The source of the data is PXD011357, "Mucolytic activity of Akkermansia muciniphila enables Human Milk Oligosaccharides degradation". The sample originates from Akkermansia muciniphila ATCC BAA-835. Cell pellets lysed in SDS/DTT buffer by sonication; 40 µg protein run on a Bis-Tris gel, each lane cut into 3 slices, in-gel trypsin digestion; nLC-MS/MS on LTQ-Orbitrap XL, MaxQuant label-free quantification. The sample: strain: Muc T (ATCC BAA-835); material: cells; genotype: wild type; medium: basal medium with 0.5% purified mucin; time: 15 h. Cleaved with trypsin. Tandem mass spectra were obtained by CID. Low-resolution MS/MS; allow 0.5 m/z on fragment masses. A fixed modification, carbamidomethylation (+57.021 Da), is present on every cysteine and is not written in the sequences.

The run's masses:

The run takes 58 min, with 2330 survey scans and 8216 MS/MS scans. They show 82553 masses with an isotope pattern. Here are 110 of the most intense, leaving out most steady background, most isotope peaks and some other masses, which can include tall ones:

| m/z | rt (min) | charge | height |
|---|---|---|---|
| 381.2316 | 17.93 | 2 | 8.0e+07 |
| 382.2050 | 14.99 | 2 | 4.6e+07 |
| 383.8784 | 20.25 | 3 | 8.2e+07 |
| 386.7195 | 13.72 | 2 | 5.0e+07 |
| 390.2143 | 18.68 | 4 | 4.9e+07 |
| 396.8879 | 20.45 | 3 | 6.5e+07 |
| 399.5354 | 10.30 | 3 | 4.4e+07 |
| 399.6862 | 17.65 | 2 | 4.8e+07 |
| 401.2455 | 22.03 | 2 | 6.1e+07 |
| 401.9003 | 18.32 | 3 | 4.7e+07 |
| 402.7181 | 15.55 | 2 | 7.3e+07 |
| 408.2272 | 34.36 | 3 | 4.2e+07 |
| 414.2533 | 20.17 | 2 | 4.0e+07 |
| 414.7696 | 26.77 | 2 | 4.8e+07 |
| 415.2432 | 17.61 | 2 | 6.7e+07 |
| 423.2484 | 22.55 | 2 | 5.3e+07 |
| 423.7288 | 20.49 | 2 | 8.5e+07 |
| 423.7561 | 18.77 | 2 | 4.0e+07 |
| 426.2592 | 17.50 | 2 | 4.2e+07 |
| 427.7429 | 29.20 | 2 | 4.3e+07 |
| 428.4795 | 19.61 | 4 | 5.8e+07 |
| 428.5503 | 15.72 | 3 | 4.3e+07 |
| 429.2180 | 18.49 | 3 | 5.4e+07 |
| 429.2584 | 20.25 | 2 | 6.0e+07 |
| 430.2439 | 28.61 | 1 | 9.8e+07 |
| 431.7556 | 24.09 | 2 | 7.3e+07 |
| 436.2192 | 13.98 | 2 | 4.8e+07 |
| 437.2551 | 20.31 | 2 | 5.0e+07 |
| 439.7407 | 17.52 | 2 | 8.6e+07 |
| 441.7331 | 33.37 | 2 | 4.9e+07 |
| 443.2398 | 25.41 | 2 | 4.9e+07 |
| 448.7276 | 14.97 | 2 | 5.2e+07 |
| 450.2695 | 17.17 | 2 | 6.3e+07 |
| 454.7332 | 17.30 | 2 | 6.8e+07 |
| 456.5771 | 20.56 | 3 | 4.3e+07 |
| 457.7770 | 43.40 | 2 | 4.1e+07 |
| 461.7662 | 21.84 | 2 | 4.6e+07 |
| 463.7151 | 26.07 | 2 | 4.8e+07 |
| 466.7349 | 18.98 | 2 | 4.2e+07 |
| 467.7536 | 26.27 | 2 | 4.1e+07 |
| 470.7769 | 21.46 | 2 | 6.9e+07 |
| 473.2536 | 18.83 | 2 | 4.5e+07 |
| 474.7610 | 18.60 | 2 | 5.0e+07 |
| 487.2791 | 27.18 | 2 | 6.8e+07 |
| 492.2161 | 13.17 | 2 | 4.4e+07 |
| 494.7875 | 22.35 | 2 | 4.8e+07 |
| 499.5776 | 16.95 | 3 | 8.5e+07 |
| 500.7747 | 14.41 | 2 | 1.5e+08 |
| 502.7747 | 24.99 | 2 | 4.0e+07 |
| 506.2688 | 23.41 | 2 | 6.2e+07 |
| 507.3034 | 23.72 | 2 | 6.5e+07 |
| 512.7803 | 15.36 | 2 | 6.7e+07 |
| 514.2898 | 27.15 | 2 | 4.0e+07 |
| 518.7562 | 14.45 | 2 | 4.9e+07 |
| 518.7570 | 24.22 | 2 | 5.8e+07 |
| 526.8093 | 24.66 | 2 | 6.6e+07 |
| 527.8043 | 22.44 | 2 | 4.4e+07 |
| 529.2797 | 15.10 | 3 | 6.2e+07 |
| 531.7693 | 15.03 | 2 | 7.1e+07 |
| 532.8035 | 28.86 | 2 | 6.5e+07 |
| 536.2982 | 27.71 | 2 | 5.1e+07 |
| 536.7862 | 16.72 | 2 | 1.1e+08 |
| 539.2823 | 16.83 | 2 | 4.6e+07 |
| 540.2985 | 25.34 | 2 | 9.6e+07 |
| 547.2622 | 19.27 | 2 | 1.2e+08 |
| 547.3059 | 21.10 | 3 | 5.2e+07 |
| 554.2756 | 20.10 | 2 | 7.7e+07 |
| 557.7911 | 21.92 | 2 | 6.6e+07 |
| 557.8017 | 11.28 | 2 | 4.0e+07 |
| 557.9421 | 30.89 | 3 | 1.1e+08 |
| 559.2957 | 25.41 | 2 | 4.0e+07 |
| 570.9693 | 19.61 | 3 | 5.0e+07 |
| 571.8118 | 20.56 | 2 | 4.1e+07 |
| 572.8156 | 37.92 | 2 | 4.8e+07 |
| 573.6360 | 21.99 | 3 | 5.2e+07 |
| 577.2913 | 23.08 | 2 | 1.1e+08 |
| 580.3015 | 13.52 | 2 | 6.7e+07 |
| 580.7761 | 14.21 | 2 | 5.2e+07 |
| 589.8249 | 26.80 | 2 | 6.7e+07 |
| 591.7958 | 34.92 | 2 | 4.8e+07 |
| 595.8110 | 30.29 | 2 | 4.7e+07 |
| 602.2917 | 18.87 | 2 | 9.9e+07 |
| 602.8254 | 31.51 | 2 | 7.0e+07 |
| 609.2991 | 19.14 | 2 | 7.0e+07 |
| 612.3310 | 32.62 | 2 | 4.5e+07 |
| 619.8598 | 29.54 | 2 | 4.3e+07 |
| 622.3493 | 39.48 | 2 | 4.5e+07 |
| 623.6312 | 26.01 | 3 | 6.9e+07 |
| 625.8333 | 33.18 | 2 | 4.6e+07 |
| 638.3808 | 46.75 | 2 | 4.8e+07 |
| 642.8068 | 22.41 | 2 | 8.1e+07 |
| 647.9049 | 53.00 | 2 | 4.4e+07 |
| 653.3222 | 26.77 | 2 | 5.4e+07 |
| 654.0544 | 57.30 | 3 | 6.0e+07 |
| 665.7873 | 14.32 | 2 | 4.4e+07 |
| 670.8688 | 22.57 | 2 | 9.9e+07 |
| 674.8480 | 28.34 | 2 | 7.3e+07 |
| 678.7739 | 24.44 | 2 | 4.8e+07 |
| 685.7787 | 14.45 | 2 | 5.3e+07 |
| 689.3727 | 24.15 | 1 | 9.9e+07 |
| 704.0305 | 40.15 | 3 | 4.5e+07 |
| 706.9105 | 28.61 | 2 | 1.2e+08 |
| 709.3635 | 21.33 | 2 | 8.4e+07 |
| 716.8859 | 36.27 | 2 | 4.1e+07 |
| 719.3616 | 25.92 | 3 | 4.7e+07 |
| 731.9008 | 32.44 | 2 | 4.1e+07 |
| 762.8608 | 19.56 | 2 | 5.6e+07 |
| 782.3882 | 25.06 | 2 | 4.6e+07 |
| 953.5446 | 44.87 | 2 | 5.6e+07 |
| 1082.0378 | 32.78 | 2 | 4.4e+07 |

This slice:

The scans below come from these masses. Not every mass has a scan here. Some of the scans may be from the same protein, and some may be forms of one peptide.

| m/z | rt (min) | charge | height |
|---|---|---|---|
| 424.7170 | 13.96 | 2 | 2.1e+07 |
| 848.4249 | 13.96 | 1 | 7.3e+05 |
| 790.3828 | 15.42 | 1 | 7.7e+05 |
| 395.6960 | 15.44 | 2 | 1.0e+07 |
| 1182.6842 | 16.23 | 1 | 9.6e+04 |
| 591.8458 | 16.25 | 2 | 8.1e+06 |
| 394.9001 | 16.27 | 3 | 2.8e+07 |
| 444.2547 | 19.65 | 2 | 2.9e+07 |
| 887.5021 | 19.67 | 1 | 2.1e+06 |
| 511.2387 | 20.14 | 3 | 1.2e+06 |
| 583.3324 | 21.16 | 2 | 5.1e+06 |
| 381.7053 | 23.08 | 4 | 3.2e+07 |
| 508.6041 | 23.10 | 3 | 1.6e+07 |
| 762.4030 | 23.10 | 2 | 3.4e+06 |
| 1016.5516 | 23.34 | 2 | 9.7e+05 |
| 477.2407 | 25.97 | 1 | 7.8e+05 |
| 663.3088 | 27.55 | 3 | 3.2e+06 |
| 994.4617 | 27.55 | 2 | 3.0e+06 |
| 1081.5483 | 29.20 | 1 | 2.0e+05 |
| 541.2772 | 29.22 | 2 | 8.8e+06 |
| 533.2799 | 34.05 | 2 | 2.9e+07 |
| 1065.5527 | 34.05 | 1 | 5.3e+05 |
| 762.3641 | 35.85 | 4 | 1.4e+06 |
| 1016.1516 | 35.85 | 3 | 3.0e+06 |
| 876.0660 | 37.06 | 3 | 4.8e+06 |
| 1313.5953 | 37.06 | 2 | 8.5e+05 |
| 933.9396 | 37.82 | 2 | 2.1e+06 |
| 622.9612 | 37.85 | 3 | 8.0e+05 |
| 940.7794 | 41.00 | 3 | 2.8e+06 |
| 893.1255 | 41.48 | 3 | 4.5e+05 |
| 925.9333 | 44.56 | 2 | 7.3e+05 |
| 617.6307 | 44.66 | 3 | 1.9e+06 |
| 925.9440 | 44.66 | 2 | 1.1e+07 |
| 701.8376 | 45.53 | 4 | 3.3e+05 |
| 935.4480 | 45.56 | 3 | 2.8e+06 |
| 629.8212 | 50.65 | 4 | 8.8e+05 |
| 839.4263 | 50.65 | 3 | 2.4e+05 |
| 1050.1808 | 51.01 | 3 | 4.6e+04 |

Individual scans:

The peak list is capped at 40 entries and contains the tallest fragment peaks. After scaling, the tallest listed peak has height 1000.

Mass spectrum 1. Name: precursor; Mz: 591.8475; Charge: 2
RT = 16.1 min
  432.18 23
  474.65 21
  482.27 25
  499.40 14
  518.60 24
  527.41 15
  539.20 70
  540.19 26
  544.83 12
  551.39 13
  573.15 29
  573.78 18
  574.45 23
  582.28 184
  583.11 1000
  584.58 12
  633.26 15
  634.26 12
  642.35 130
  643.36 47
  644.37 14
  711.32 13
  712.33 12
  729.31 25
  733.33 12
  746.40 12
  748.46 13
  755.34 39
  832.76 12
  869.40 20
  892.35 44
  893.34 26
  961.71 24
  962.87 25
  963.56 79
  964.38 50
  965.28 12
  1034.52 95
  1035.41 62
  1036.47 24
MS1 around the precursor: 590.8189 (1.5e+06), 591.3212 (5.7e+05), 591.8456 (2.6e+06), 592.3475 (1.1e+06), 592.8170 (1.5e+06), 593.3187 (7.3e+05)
Assignment: QGKNPLIVEGK
Match confidence: confident
Source protein: Pyruvate flavodoxin/ferredoxin oxidoreductase domain protein (Amuc_0799, B2UQ98)
Identified fragments: 432.18 (y4+), 755.34 (y7+), 583.11 (parent-H2O++)

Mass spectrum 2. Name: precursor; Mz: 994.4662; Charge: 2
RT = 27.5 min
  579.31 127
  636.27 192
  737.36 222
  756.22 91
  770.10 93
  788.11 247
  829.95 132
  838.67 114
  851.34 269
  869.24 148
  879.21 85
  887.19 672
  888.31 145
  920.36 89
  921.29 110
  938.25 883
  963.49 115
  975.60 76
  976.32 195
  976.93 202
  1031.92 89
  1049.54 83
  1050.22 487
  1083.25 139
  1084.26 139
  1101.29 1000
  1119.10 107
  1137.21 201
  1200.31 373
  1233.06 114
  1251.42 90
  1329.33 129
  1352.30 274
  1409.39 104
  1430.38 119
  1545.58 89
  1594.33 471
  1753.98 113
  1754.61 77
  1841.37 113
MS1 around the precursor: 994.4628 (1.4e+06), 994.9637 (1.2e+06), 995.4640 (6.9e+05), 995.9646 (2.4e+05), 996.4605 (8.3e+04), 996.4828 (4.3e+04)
Assignment: VLVMDTEVYSNTGGQCSK
Match confidence: confident
Source protein: Pyruvate flavodoxin/ferredoxin oxidoreductase domain protein (Amuc_0799, B2UQ98)
Identified fragments: 636.27 (y6+), 851.34 (y8+), 938.25 (y9+), 1101.29 (y10+), 1200.31 (y11+), 1329.33 (y12+), 1430.38 (y13+), 1545.58 (y14+), 838.67 (y15++), 788.11 (b7+), 887.19 (b8+), 1050.22 (b9+), 1137.21 (b10+), 1251.42 (b11+), 1352.30 (b12+), 1409.39 (b13+), 1594.33 (b15+), 1754.61 (b16+), 1841.37 (b17+), 1083.25 (y10-H2O+), 879.21 (y16-H2O++), 770.10 (b7-H2O+), 869.24 (b8-H2O+)

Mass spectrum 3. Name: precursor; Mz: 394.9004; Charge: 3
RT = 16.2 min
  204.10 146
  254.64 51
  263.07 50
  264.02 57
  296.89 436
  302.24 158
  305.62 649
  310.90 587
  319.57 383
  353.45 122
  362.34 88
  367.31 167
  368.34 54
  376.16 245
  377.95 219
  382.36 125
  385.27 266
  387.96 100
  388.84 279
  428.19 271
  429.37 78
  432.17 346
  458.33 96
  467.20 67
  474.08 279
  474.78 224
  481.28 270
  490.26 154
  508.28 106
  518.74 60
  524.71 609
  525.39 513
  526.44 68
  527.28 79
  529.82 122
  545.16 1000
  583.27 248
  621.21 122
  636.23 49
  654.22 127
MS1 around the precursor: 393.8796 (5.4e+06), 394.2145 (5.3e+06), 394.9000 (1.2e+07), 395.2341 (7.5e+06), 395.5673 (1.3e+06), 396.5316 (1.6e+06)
Assignment: QGKNPLIVEGK
Match confidence: confident
Source protein: Pyruvate flavodoxin/ferredoxin oxidoreductase domain protein (Amuc_0799, B2UQ98)
Identified fragments: 204.10 (y2+), 432.17 (y4+), 545.16 (y5+), 428.19 (b4+), 525.39 (b5+), 263.07 (b5++), 319.57 (b6++), 376.16 (b7++), 527.28 (y5-H2O+), 367.31 (b7-H2O++), 481.28 (b9-H2O++), 490.26 (b9++ or y9-H2O++), 388.84 (parent-H2O+++), 429.37 (b4+ isotope), 526.44 (b5+ isotope)

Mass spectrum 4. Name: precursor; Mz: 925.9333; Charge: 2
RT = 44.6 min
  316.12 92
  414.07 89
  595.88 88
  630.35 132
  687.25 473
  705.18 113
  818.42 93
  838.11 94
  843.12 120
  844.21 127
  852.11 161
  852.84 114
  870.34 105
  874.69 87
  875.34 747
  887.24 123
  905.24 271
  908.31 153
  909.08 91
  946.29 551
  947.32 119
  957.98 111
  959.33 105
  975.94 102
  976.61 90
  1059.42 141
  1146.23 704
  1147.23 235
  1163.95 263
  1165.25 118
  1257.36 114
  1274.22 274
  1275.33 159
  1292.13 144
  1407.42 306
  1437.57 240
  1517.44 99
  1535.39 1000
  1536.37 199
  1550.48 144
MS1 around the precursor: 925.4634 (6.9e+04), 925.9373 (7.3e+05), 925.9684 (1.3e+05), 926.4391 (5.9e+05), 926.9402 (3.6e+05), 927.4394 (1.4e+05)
Assignment: WNLYQSIAGMGADKPAE
Match confidence: probable
Source protein: Pyruvate flavodoxin/ferredoxin oxidoreductase domain protein (Amuc_0799, B2UQ98)
Identified fragments: 316.12 (y3+), 630.35 (y6+), 687.25 (y7+), 818.42 (y8+), 875.34 (y9+), 946.29 (y10+), 1059.42 (y11+), 1146.23 (y12+), 1437.57 (y14+), 1550.48 (y15+), 414.07 (b3+), 705.18 (b5+), 905.24 (b7+), 1407.42 (b13+), 1535.39 (b14+), 1257.36 (y13-NH3+), 887.24 (b7-H2O+), 959.33 (b8-NH3+), 1517.44 (b14-H2O+), 1274.22 (y13+ or b12-H2O+), 947.32 (y10+ isotope), 1147.23 (y12+ isotope), 1536.37 (b14+ isotope)

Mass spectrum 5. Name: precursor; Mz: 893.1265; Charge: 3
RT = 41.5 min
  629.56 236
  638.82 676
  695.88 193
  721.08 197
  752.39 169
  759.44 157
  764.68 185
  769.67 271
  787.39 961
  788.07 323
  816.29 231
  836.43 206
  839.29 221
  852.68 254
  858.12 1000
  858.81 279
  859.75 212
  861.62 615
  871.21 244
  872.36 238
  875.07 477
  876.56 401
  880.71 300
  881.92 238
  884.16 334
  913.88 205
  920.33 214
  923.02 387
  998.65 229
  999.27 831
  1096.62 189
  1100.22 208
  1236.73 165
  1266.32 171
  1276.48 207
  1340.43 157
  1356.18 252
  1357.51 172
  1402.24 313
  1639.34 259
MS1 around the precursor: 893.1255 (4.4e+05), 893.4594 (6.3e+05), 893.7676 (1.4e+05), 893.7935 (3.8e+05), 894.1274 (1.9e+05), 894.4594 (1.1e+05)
Assignment: unassigned

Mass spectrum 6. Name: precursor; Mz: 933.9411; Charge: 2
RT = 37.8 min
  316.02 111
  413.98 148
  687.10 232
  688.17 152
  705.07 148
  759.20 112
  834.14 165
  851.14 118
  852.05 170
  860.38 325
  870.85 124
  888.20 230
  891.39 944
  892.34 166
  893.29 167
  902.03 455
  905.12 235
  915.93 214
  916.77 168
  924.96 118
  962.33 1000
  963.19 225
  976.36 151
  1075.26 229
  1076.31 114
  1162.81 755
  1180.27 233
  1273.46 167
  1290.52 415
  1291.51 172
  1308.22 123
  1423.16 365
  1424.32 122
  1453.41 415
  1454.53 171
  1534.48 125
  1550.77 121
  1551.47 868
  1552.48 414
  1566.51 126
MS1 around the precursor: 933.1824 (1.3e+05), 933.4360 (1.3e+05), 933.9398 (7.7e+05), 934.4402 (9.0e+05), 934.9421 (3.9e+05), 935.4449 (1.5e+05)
Compared with scan 4, the neutral mass is about 16.02 Da heavier. Recurring here: that scan's b3+, b5+, b7+ and y3+. Shifted by that mass: scan 4's b13+ to 1423.16, b14+ to 1551.47, y8+ to 834.14, y9+ to 891.39, y10+ to 962.33.
Assignment: WNLYQSIAGM[+15.9949]GADKPAE
Match confidence: probable
Source protein: Pyruvate flavodoxin/ferredoxin oxidoreductase domain protein (Amuc_0799, B2UQ98)
Identified fragments: 316.02 (y3+), 834.14 (y8+), 891.39 (y9+), 962.33 (y10+), 1075.26 (y11+), 1290.52 (y13+), 1453.41 (y14+), 1566.51 (y15+), 413.98 (b3+), 705.07 (b5+), 905.12 (b7+), 976.36 (b8+), 1180.27 (b10+), 1308.22 (b12+), 1423.16 (b13+), 1551.47 (b14+), 860.38 (b16++), 1273.46 (y13-NH3+), 888.20 (b7-NH3+), 1534.48 (b14-NH3+), 687.10 (y7+ or b5-H2O+), 924.96 (parent-H2O++), 892.34 (y9+ isotope), 963.19 (y10+ isotope), 1076.31 (y11+ isotope), 1291.51 (y13+ isotope), 1424.32 (b13+ isotope), 1454.53 (y14+ isotope), 1552.48 (b14+ isotope)

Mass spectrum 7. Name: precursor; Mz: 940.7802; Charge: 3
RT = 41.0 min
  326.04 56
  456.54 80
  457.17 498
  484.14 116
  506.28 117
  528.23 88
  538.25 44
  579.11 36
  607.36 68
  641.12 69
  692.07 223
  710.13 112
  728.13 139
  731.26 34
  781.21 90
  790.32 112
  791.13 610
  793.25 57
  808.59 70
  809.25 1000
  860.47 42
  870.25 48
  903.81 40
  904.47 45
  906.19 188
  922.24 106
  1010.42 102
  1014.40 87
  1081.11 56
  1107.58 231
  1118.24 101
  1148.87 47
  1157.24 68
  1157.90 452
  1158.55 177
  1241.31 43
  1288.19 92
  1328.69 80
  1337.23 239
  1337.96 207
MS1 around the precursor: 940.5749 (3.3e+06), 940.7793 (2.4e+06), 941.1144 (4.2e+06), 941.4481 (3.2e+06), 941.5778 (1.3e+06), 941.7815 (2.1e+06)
Assignment: SM[+15.9949]QVLRPLFEFSGACAGCGETPYVK
Match confidence: probable
Source protein: Pyruvate flavodoxin/ferredoxin oxidoreductase domain protein (Amuc_0799, B2UQ98)
Identified fragments: 506.28 (y4+), 607.36 (y5+), 1010.42 (y9+), 731.26 (b6+), 790.32 (b14++), 870.25 (b15++), 906.19 (b16++), 1014.40 (b18++), 1107.58 (b20++), 1157.90 (b21++), 1288.19 (b23++), 1337.96 (b24++), 1328.69 (b24-H2O++), 781.21 (y21-H2O+++ or b14-H2O++)

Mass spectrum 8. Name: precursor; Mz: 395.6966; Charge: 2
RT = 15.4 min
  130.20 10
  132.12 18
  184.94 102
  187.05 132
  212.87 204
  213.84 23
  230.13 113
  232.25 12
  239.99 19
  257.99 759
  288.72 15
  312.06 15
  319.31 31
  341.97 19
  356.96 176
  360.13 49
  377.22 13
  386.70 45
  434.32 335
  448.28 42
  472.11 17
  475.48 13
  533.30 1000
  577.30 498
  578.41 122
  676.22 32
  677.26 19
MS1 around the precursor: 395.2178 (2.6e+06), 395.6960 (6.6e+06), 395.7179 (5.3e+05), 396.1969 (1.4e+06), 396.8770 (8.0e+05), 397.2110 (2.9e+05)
Assignment: AWVDSGR
Match confidence: confident
Source protein: Pyruvate flavodoxin/ferredoxin oxidoreductase domain protein (Amuc_0799, B2UQ98)
Identified fragments: 319.31 (y3+), 434.32 (y4+), 533.30 (y5+), 360.13 (y6++), 257.99 (b2+), 356.96 (b3+), 230.13 (a2+), 386.70 (parent-H2O++)

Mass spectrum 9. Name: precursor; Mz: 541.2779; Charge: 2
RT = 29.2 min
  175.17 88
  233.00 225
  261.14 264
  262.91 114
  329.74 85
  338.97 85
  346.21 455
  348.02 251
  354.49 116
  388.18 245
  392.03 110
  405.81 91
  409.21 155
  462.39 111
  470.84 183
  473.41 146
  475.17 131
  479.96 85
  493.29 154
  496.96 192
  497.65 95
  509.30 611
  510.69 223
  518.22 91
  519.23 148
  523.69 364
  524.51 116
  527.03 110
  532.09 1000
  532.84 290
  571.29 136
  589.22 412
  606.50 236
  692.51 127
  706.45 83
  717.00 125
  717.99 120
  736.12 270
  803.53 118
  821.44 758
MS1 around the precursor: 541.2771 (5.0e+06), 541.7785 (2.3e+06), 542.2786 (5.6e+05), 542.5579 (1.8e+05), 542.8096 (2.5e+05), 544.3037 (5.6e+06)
Assignment: M[+15.9949]LSQLFGNR
Match confidence: confident
Source protein: Pyruvate flavodoxin/ferredoxin oxidoreductase domain protein (Amuc_0799, B2UQ98)
Identified fragments: 175.17 (y1+), 346.21 (y3+), 493.29 (y4+), 606.50 (y5+), 821.44 (y7+), 261.14 (b2+), 348.02 (b3+), 589.22 (b5+), 571.29 (b5-H2O+), 233.00 (a2+), 532.09 (parent-H2O++)

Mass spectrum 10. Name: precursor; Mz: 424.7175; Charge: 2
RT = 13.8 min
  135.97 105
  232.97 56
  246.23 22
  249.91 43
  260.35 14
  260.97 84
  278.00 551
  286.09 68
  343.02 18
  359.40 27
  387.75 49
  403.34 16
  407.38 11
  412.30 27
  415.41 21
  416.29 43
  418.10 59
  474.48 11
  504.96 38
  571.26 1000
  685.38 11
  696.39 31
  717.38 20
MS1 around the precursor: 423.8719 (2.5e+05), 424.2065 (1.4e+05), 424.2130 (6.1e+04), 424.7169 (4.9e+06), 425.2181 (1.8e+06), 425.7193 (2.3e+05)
Assignment: YNPDLAR
Match confidence: confident
Source protein: Pyruvate flavodoxin/ferredoxin oxidoreductase domain protein (Amuc_0799, B2UQ98)
Identified fragments: 246.23 (y2+), 359.40 (y3+), 571.26 (y5+), 278.00 (b2+), 260.97 (b2-NH3+)

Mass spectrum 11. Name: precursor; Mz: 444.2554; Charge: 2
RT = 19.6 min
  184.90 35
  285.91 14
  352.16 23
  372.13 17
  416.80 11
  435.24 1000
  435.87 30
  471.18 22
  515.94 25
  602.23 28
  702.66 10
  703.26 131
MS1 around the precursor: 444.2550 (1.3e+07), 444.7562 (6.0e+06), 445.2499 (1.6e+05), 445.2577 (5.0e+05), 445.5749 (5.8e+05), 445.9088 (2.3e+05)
Assignment: ALTMVPAGK
Match confidence: confident
Source protein: Pyruvate flavodoxin/ferredoxin oxidoreductase domain protein (Amuc_0799, B2UQ98)
Identified fragments: 471.18 (y5+), 602.23 (y6+), 703.26 (y7+), 352.16 (y7++), 184.90 (b2+), 515.94 (b5+), 435.24 (parent-H2O++)

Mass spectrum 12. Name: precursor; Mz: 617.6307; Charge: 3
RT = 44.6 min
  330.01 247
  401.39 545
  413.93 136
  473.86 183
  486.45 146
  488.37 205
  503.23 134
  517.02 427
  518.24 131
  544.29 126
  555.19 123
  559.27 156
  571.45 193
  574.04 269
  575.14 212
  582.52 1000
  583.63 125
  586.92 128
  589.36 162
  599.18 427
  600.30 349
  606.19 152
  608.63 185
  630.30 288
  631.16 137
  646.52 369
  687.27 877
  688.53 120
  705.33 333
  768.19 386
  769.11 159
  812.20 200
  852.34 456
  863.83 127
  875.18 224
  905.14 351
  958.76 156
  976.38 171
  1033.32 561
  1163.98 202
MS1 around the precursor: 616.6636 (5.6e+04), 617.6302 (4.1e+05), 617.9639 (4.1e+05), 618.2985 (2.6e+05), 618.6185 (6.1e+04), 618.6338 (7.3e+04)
Same neutral mass as scan 4, in a different charge state and at about the same time. Shared peaks include scan 4's b3+, b5+, b7+, y6+, y7+ and y9+.
Assignment: WNLYQSIAGMGADKPAE
Match confidence: confident
Source protein: Pyruvate flavodoxin/ferredoxin oxidoreductase domain protein (Amuc_0799, B2UQ98)
Identified fragments: 559.27 (y5+), 630.30 (y6+), 687.27 (y7+), 875.18 (y9+), 473.86 (y10++), 413.93 (b3+), 705.33 (b5+), 905.14 (b7+), 976.38 (b8+), 1033.32 (b9+), 517.02 (b9++), 582.52 (b10++), 646.52 (b12++), 768.19 (b14++), 852.34 (b16++), 574.04 (y12++ or b10-H2O++), 631.16 (y6+ isotope)

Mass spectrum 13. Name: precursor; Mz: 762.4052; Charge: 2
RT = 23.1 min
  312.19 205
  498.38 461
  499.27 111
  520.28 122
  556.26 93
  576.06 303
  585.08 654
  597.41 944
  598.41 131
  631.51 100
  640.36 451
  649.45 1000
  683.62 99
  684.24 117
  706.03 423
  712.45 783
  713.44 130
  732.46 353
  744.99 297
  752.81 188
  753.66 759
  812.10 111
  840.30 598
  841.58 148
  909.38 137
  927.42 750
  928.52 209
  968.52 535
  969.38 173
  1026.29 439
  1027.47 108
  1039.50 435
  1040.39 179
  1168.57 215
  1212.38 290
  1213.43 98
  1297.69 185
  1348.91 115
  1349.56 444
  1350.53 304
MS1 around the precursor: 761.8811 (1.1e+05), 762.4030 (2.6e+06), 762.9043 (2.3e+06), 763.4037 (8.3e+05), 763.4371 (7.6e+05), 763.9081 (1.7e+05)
Assignment: LLEEAQKDVWHR
Match confidence: confident
Source protein: Pyruvate flavodoxin/ferredoxin oxidoreductase domain protein (Amuc_0799, B2UQ98)
Identified fragments: 312.19 (y2+), 498.38 (y3+), 597.41 (y4+), 712.45 (y5+), 840.30 (y6+), 968.52 (y7+), 1039.50 (y8+), 520.28 (y8++), 1168.57 (y9+), 585.08 (y9++), 1297.69 (y10+), 649.45 (y10++), 706.03 (y11++), 556.26 (b5+), 684.24 (b6+), 927.42 (b8+), 1026.29 (b9+), 1212.38 (b10+), 1349.56 (b11+), 909.38 (b8-H2O+), 753.66 (parent-H2O++), 499.27 (y3+ isotope), 598.41 (y4+ isotope), 713.44 (y5+ isotope), 928.52 (b8+ isotope), 969.38 (y7+ isotope), 1027.47 (b9+ isotope), 1040.39 (y8+ isotope), 1213.43 (b10+ isotope), 1350.53 (b11+ isotope)

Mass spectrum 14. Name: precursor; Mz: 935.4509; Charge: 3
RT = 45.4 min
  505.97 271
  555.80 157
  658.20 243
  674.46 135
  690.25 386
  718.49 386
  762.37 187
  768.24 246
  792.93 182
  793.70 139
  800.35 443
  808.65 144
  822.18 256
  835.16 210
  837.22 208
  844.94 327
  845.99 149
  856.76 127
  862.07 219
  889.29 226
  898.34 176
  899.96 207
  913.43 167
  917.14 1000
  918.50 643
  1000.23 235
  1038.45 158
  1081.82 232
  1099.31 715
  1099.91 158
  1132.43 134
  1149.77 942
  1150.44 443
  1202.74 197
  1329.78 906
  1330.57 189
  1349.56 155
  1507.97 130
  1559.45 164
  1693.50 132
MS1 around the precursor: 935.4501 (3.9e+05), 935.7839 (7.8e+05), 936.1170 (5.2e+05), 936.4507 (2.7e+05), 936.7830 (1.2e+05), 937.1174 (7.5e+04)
Relative to scan 7, the neutral mass is about 15.99 Da lighter. Shared peaks include that scan's y4+. Shifted by that mass, divided by the ion's charge: that scan's b15++ to 862.07, b16++ to 898.34, b20++ to 1099.31, b21++ to 1149.77, b24++ to 1329.78.
Assignment: SMQVLRPLFEFSGACAGCGETPYVK
Match confidence: probable
Source protein: Pyruvate flavodoxin/ferredoxin oxidoreductase domain protein (Amuc_0799, B2UQ98)
Identified fragments: 505.97 (y4+), 718.49 (b12++), 862.07 (b15++), 898.34 (b16++), 1099.31 (b20++), 1149.77 (b21++), 1329.78 (b24++), 917.14 (b17-H2O++), 792.93 (y7+ or y15-H2O++), 889.29 (b16-NH3++ or b16-H2O++)

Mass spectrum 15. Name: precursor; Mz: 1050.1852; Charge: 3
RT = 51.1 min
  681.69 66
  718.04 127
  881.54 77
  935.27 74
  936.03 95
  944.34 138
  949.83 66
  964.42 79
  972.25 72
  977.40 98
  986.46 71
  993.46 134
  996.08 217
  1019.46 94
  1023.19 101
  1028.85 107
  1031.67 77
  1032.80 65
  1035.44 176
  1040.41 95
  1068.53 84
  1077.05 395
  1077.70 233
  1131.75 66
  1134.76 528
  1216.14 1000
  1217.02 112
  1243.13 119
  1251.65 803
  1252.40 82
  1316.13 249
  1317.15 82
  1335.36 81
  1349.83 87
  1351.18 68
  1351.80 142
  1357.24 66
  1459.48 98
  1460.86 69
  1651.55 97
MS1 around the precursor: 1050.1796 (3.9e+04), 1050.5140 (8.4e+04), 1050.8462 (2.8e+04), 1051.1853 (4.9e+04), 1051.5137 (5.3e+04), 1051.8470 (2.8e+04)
Assignment: AFVEAEAYDGPALIIAYSHCISHGINMAK
Match confidence: possible
Not ruled out: AFVEAEAYDGPAIIIAYSHCISHGINMAK - possible
Source protein: Pyruvate flavodoxin/ferredoxin oxidoreductase domain protein (Amuc_0799, B2UQ98)
Identified fragments, assuming the first: 964.42 (y17++), 1077.05 (y20++), 1134.76 (y21++), 1216.14 (y22++), 1251.65 (y23++), 1316.13 (y24++), 1351.80 (y25++), 881.54 (b8+), 1035.44 (b10-H2O+), 1068.53 (y20-NH3++ or y20-H2O++)

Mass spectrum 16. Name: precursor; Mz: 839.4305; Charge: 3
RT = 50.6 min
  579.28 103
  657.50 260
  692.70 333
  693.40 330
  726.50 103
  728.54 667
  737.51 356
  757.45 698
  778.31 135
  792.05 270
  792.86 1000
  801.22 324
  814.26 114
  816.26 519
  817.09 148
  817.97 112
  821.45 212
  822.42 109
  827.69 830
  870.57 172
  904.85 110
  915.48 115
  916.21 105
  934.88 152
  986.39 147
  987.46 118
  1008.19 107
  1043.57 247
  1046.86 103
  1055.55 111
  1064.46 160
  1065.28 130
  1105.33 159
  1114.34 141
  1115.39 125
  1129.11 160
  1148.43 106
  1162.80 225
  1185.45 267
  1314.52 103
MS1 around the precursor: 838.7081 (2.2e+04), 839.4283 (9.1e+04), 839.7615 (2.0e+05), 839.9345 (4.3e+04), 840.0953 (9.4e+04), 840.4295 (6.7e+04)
Assignment: QMEHAIELLHEAAGAVGQELVDR
Match confidence: probable
Source protein: Pyruvate flavodoxin/ferredoxin oxidoreductase domain protein (Amuc_0799, B2UQ98)
Identified fragments: 816.26 (y7+), 915.48 (y8+), 986.39 (y9+), 1043.57 (y10+), 1314.52 (y13+), 726.50 (y14++), 1129.11 (y21++), 737.51 (b13++), 801.22 (b15++), 1008.19 (b19++), 692.70 (b12-H2O++), 1055.55 (b20-H2O++ or y20-H2O++), 1064.46 (y20++ or b20++), 1114.34 (y11+ or b21++), 1185.45 (y12+ or b10-NH3+), 817.09 (y7+ isotope), 987.46 (y9+ isotope)

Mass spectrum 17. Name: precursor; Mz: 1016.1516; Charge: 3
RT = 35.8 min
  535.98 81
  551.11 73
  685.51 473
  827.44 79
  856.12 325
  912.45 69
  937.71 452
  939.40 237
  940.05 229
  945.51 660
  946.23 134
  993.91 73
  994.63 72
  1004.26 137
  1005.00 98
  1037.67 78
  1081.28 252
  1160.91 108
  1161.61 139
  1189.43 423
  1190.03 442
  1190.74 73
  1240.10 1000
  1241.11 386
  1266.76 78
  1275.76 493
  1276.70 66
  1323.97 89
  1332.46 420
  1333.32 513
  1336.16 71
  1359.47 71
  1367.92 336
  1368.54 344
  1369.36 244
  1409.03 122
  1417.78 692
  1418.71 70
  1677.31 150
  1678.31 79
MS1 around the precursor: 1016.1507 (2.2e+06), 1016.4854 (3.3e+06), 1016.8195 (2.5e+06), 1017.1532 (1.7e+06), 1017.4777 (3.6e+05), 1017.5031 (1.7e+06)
Assignment: LVVANATGCSSIYGGNLPTTPWSHDSEGR
Match confidence: confident
Source protein: Pyruvate flavodoxin/ferredoxin oxidoreductase domain protein (Amuc_0799, B2UQ98)
Identified fragments: 535.98 (y9++), 685.51 (y12++), 856.12 (y16++), 937.71 (y17++), 993.91 (y18++), 1081.28 (y20++), 1160.91 (y21++), 1189.43 (y22++), 1240.10 (y23++), 1275.76 (y24++), 1332.46 (y25++), 1368.54 (y26++), 912.45 (y26+++), 1417.78 (y27++), 1266.76 (y24-H2O++), 945.51 (y27+++ or a10+), 1323.97 (y25-H2O++ or y25-NH3++), 1409.03 (y27-H2O++ or y27-NH3++)

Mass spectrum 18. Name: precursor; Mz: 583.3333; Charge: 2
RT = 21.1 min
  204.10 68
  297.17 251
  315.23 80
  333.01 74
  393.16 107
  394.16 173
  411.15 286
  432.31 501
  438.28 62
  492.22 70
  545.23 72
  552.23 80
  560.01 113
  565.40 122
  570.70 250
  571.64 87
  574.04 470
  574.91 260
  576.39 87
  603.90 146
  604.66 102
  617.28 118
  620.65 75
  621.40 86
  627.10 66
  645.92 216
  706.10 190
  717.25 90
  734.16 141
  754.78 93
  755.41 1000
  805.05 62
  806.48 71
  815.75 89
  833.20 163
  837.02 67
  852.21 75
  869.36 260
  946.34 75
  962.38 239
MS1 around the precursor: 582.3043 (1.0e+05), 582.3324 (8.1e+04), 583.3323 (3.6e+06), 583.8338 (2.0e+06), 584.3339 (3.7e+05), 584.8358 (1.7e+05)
Relative to scan 3, this peptide measures about 17.03 Da lighter. The peaks in common include that scan's y2+, y4+ and y5+. Shifted by that mass: that scan's b4+ to 411.15.
Assignment: [-17.0265]-QGKNPLIVEGK
Match confidence: confident
Source protein: Pyruvate flavodoxin/ferredoxin oxidoreductase domain protein (Amuc_0799, B2UQ98)
Identified fragments: 204.10 (y2+), 333.01 (y3+), 432.31 (y4+), 545.23 (y5+), 755.41 (y7+), 869.36 (y8+), 297.17 (b3+), 411.15 (b4+), 621.40 (b6+), 734.16 (b7+), 833.20 (b8+), 962.38 (b9+), 315.23 (y3-H2O+), 393.16 (b4-H2O+), 394.16 (b4-NH3+), 717.25 (b7-NH3+), 574.04 (parent-H2O++)

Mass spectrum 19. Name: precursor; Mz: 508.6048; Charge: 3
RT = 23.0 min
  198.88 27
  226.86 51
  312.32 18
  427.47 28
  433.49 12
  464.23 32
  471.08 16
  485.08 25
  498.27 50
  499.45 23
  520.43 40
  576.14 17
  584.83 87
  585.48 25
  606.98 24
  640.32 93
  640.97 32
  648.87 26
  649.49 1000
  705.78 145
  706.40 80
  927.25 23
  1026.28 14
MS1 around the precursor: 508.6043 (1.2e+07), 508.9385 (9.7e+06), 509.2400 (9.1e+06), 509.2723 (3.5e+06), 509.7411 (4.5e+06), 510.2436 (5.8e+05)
The same neutral mass as scan 13, at another charge and at about the same time. Recurring here: that scan's b8+, b9+, y3+, y8++, y9++, y10++ and y11++.
Assignment: LLEEAQKDVWHR
Match confidence: confident
Source protein: Pyruvate flavodoxin/ferredoxin oxidoreductase domain protein (Amuc_0799, B2UQ98)
Identified fragments: 498.27 (y3+), 520.43 (y8++), 584.83 (y9++), 649.49 (y10++), 705.78 (y11++), 226.86 (b2+), 485.08 (b4+), 927.25 (b8+), 464.23 (b8++), 1026.28 (b9+), 606.98 (b10++), 640.32 (y10-H2O++), 198.88 (a2+)

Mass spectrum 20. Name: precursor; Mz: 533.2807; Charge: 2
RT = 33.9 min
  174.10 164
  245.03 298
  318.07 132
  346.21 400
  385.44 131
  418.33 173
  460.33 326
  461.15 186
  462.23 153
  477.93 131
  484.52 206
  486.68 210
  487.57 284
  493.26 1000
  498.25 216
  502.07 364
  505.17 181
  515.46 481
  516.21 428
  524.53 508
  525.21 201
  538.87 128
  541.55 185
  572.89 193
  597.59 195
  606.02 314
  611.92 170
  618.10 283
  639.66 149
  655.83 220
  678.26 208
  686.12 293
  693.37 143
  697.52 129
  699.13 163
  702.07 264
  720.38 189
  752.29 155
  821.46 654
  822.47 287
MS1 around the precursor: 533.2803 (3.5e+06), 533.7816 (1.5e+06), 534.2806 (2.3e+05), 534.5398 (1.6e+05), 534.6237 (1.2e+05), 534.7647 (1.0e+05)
Against scan 9, the neutral mass is about 15.99 Da lighter. Shared peaks include scan 9's y3+, y4+, y5+ and y7+. Shifted by that mass: scan 9's b2+ to 245.03.
Assignment: MLSQLFGNR
Match confidence: confident
Source protein: Pyruvate flavodoxin/ferredoxin oxidoreductase domain protein (Amuc_0799, B2UQ98)
Identified fragments: 346.21 (y3+), 493.26 (y4+), 606.02 (y5+), 821.46 (y7+), 245.03 (b2+), 460.33 (b4+), 720.38 (b6+), 524.53 (parent-H2O++), 822.47 (y7+ isotope)

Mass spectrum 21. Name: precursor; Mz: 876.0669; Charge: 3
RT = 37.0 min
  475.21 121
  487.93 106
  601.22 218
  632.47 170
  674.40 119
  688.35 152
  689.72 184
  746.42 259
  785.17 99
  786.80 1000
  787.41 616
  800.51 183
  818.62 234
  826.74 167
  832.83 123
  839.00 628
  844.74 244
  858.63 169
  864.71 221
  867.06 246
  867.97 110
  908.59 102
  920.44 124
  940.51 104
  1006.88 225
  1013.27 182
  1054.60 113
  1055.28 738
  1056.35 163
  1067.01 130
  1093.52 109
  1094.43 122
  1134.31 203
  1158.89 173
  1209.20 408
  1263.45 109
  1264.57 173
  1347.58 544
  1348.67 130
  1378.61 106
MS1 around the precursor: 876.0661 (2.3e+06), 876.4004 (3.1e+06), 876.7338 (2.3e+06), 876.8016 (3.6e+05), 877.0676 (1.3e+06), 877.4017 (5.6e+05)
Assignment: FVIQISPNDCTGCTLCADVCPAK
Match confidence: probable
Source protein: Pyruvate flavodoxin/ferredoxin oxidoreductase domain protein (Amuc_0799, B2UQ98)
Identified fragments: 475.21 (y4+), 920.44 (y8+), 864.71 (y15++), 1013.27 (y18++), 601.22 (b5+), 688.35 (b6+), 1134.31 (y10+ or y20++)

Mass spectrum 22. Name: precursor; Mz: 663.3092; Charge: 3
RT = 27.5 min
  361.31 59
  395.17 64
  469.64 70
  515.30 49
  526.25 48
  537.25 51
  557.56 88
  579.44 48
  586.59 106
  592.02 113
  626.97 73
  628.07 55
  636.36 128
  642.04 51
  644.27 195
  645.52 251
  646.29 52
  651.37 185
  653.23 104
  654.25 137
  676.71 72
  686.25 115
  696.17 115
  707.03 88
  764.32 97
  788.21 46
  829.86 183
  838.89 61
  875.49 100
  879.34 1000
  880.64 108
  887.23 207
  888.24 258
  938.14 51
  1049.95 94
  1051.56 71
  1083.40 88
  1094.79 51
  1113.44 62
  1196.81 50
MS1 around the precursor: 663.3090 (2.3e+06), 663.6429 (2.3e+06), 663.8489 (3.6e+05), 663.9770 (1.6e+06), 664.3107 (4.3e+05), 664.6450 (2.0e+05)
The same neutral mass as scan 2, at another charge and at about the same time. The peaks in common include scan 2's b7+, b8+, y6+ and y15++.
Assignment: VLVMDTEVYSNTGGQCSK
Match confidence: probable
Source protein: Pyruvate flavodoxin/ferredoxin oxidoreductase domain protein (Amuc_0799, B2UQ98)
Identified fragments: 579.44 (y5+), 636.36 (y6+), 469.64 (y9++), 838.89 (y15++), 888.24 (y16++), 788.21 (b7+), 887.23 (b8+), 676.71 (b12++), 1083.40 (y10-H2O+), 592.02 (y11-H2O++), 707.03 (y13-H2O++), 764.32 (y14-H2O++), 829.86 (y15-H2O++), 879.34 (y16-H2O++)

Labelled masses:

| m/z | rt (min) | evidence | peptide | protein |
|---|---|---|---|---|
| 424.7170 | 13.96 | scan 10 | YNPDLAR | Pyruvate flavodoxin/ferredoxin oxidoreductase domain protein (B2UQ98) |
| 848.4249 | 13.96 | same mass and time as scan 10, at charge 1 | YNPDLAR | Pyruvate flavodoxin/ferredoxin oxidoreductase domain protein (B2UQ98) |
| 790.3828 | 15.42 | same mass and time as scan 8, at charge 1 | AWVDSGR | Pyruvate flavodoxin/ferredoxin oxidoreductase domain protein (B2UQ98) |
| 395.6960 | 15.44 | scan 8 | AWVDSGR | Pyruvate flavodoxin/ferredoxin oxidoreductase domain protein (B2UQ98) |
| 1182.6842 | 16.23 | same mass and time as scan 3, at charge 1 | QGKNPLIVEGK | Pyruvate flavodoxin/ferredoxin oxidoreductase domain protein (B2UQ98) |
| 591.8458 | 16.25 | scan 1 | QGKNPLIVEGK | Pyruvate flavodoxin/ferredoxin oxidoreductase domain protein (B2UQ98) |
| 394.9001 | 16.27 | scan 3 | QGKNPLIVEGK | Pyruvate flavodoxin/ferredoxin oxidoreductase domain protein (B2UQ98) |
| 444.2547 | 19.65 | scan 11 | ALTMVPAGK | Pyruvate flavodoxin/ferredoxin oxidoreductase domain protein (B2UQ98) |
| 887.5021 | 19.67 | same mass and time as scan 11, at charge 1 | ALTMVPAGK | Pyruvate flavodoxin/ferredoxin oxidoreductase domain protein (B2UQ98) |
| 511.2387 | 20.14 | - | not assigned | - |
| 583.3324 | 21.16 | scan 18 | [-17.0265]-QGKNPLIVEGK | Pyruvate flavodoxin/ferredoxin oxidoreductase domain protein (B2UQ98) |
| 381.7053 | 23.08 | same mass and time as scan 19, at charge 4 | LLEEAQKDVWHR | Pyruvate flavodoxin/ferredoxin oxidoreductase domain protein (B2UQ98) |
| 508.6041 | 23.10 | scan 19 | LLEEAQKDVWHR | Pyruvate flavodoxin/ferredoxin oxidoreductase domain protein (B2UQ98) |
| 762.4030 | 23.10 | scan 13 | LLEEAQKDVWHR | Pyruvate flavodoxin/ferredoxin oxidoreductase domain protein (B2UQ98) |
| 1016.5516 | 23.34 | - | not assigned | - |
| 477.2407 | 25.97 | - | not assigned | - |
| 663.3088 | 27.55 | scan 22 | VLVMDTEVYSNTGGQCSK | Pyruvate flavodoxin/ferredoxin oxidoreductase domain protein (B2UQ98) |
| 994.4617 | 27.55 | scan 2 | VLVMDTEVYSNTGGQCSK | Pyruvate flavodoxin/ferredoxin oxidoreductase domain protein (B2UQ98) |
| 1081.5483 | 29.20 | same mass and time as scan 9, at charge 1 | M[+15.9949]LSQLFGNR | Pyruvate flavodoxin/ferredoxin oxidoreductase domain protein (B2UQ98) |
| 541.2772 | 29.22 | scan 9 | M[+15.9949]LSQLFGNR | Pyruvate flavodoxin/ferredoxin oxidoreductase domain protein (B2UQ98) |
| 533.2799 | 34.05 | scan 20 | MLSQLFGNR | Pyruvate flavodoxin/ferredoxin oxidoreductase domain protein (B2UQ98) |
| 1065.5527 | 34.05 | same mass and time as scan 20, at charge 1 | MLSQLFGNR | Pyruvate flavodoxin/ferredoxin oxidoreductase domain protein (B2UQ98) |
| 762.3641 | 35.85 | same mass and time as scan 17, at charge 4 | LVVANATGCSSIYGGNLPTTPWSHDSEGR | Pyruvate flavodoxin/ferredoxin oxidoreductase domain protein (B2UQ98) |
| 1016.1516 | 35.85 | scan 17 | LVVANATGCSSIYGGNLPTTPWSHDSEGR | Pyruvate flavodoxin/ferredoxin oxidoreductase domain protein (B2UQ98) |
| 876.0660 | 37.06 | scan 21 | FVIQISPNDCTGCTLCADVCPAK | Pyruvate flavodoxin/ferredoxin oxidoreductase domain protein (B2UQ98) |
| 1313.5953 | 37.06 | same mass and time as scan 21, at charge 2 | FVIQISPNDCTGCTLCADVCPAK | Pyruvate flavodoxin/ferredoxin oxidoreductase domain protein (B2UQ98) |
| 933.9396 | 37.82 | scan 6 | WNLYQSIAGM[+15.9949]GADKPAE | Pyruvate flavodoxin/ferredoxin oxidoreductase domain protein (B2UQ98) |
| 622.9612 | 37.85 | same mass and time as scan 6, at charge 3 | WNLYQSIAGM[+15.9949]GADKPAE | Pyruvate flavodoxin/ferredoxin oxidoreductase domain protein (B2UQ98) |
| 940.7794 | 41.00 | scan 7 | SM[+15.9949]QVLRPLFEFSGACAGCGETPYVK | Pyruvate flavodoxin/ferredoxin oxidoreductase domain protein (B2UQ98) |
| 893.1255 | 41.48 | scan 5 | not assigned | - |
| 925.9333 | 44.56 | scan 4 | WNLYQSIAGMGADKPAE | Pyruvate flavodoxin/ferredoxin oxidoreductase domain protein (B2UQ98) |
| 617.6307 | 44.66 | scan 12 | WNLYQSIAGMGADKPAE | Pyruvate flavodoxin/ferredoxin oxidoreductase domain protein (B2UQ98) |
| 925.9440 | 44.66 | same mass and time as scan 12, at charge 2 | WNLYQSIAGMGADKPAE | Pyruvate flavodoxin/ferredoxin oxidoreductase domain protein (B2UQ98) |
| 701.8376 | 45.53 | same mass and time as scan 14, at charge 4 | SMQVLRPLFEFSGACAGCGETPYVK | Pyruvate flavodoxin/ferredoxin oxidoreductase domain protein (B2UQ98) |
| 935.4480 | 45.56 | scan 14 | SMQVLRPLFEFSGACAGCGETPYVK | Pyruvate flavodoxin/ferredoxin oxidoreductase domain protein (B2UQ98) |
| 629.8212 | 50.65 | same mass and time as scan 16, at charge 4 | QMEHAIELLHEAAGAVGQELVDR | Pyruvate flavodoxin/ferredoxin oxidoreductase domain protein (B2UQ98) |
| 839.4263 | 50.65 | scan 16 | QMEHAIELLHEAAGAVGQELVDR | Pyruvate flavodoxin/ferredoxin oxidoreductase domain protein (B2UQ98) |
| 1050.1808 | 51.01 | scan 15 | AFVEAEAYDGPALIIAYSHCISHGINMAK (I or L uncertain) | Pyruvate flavodoxin/ferredoxin oxidoreductase domain protein (B2UQ98) |

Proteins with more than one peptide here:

- Scans 1, 2, 3, 4, 6, 7, 8, 9, 10, 11, 12, 13, 14, 15, 16, 17, 18, 19, 20, 21 and 22: 13 peptides of Pyruvate flavodoxin/ferredoxin oxidoreductase domain protein (Amuc_0799, B2UQ98). These scans cover residues 749-771, 780-788, 818-880, 906-928, 1004-1021, 1070-1098, 1105-1111, 1117-1134 and 1164-1192 of its 1192 residues.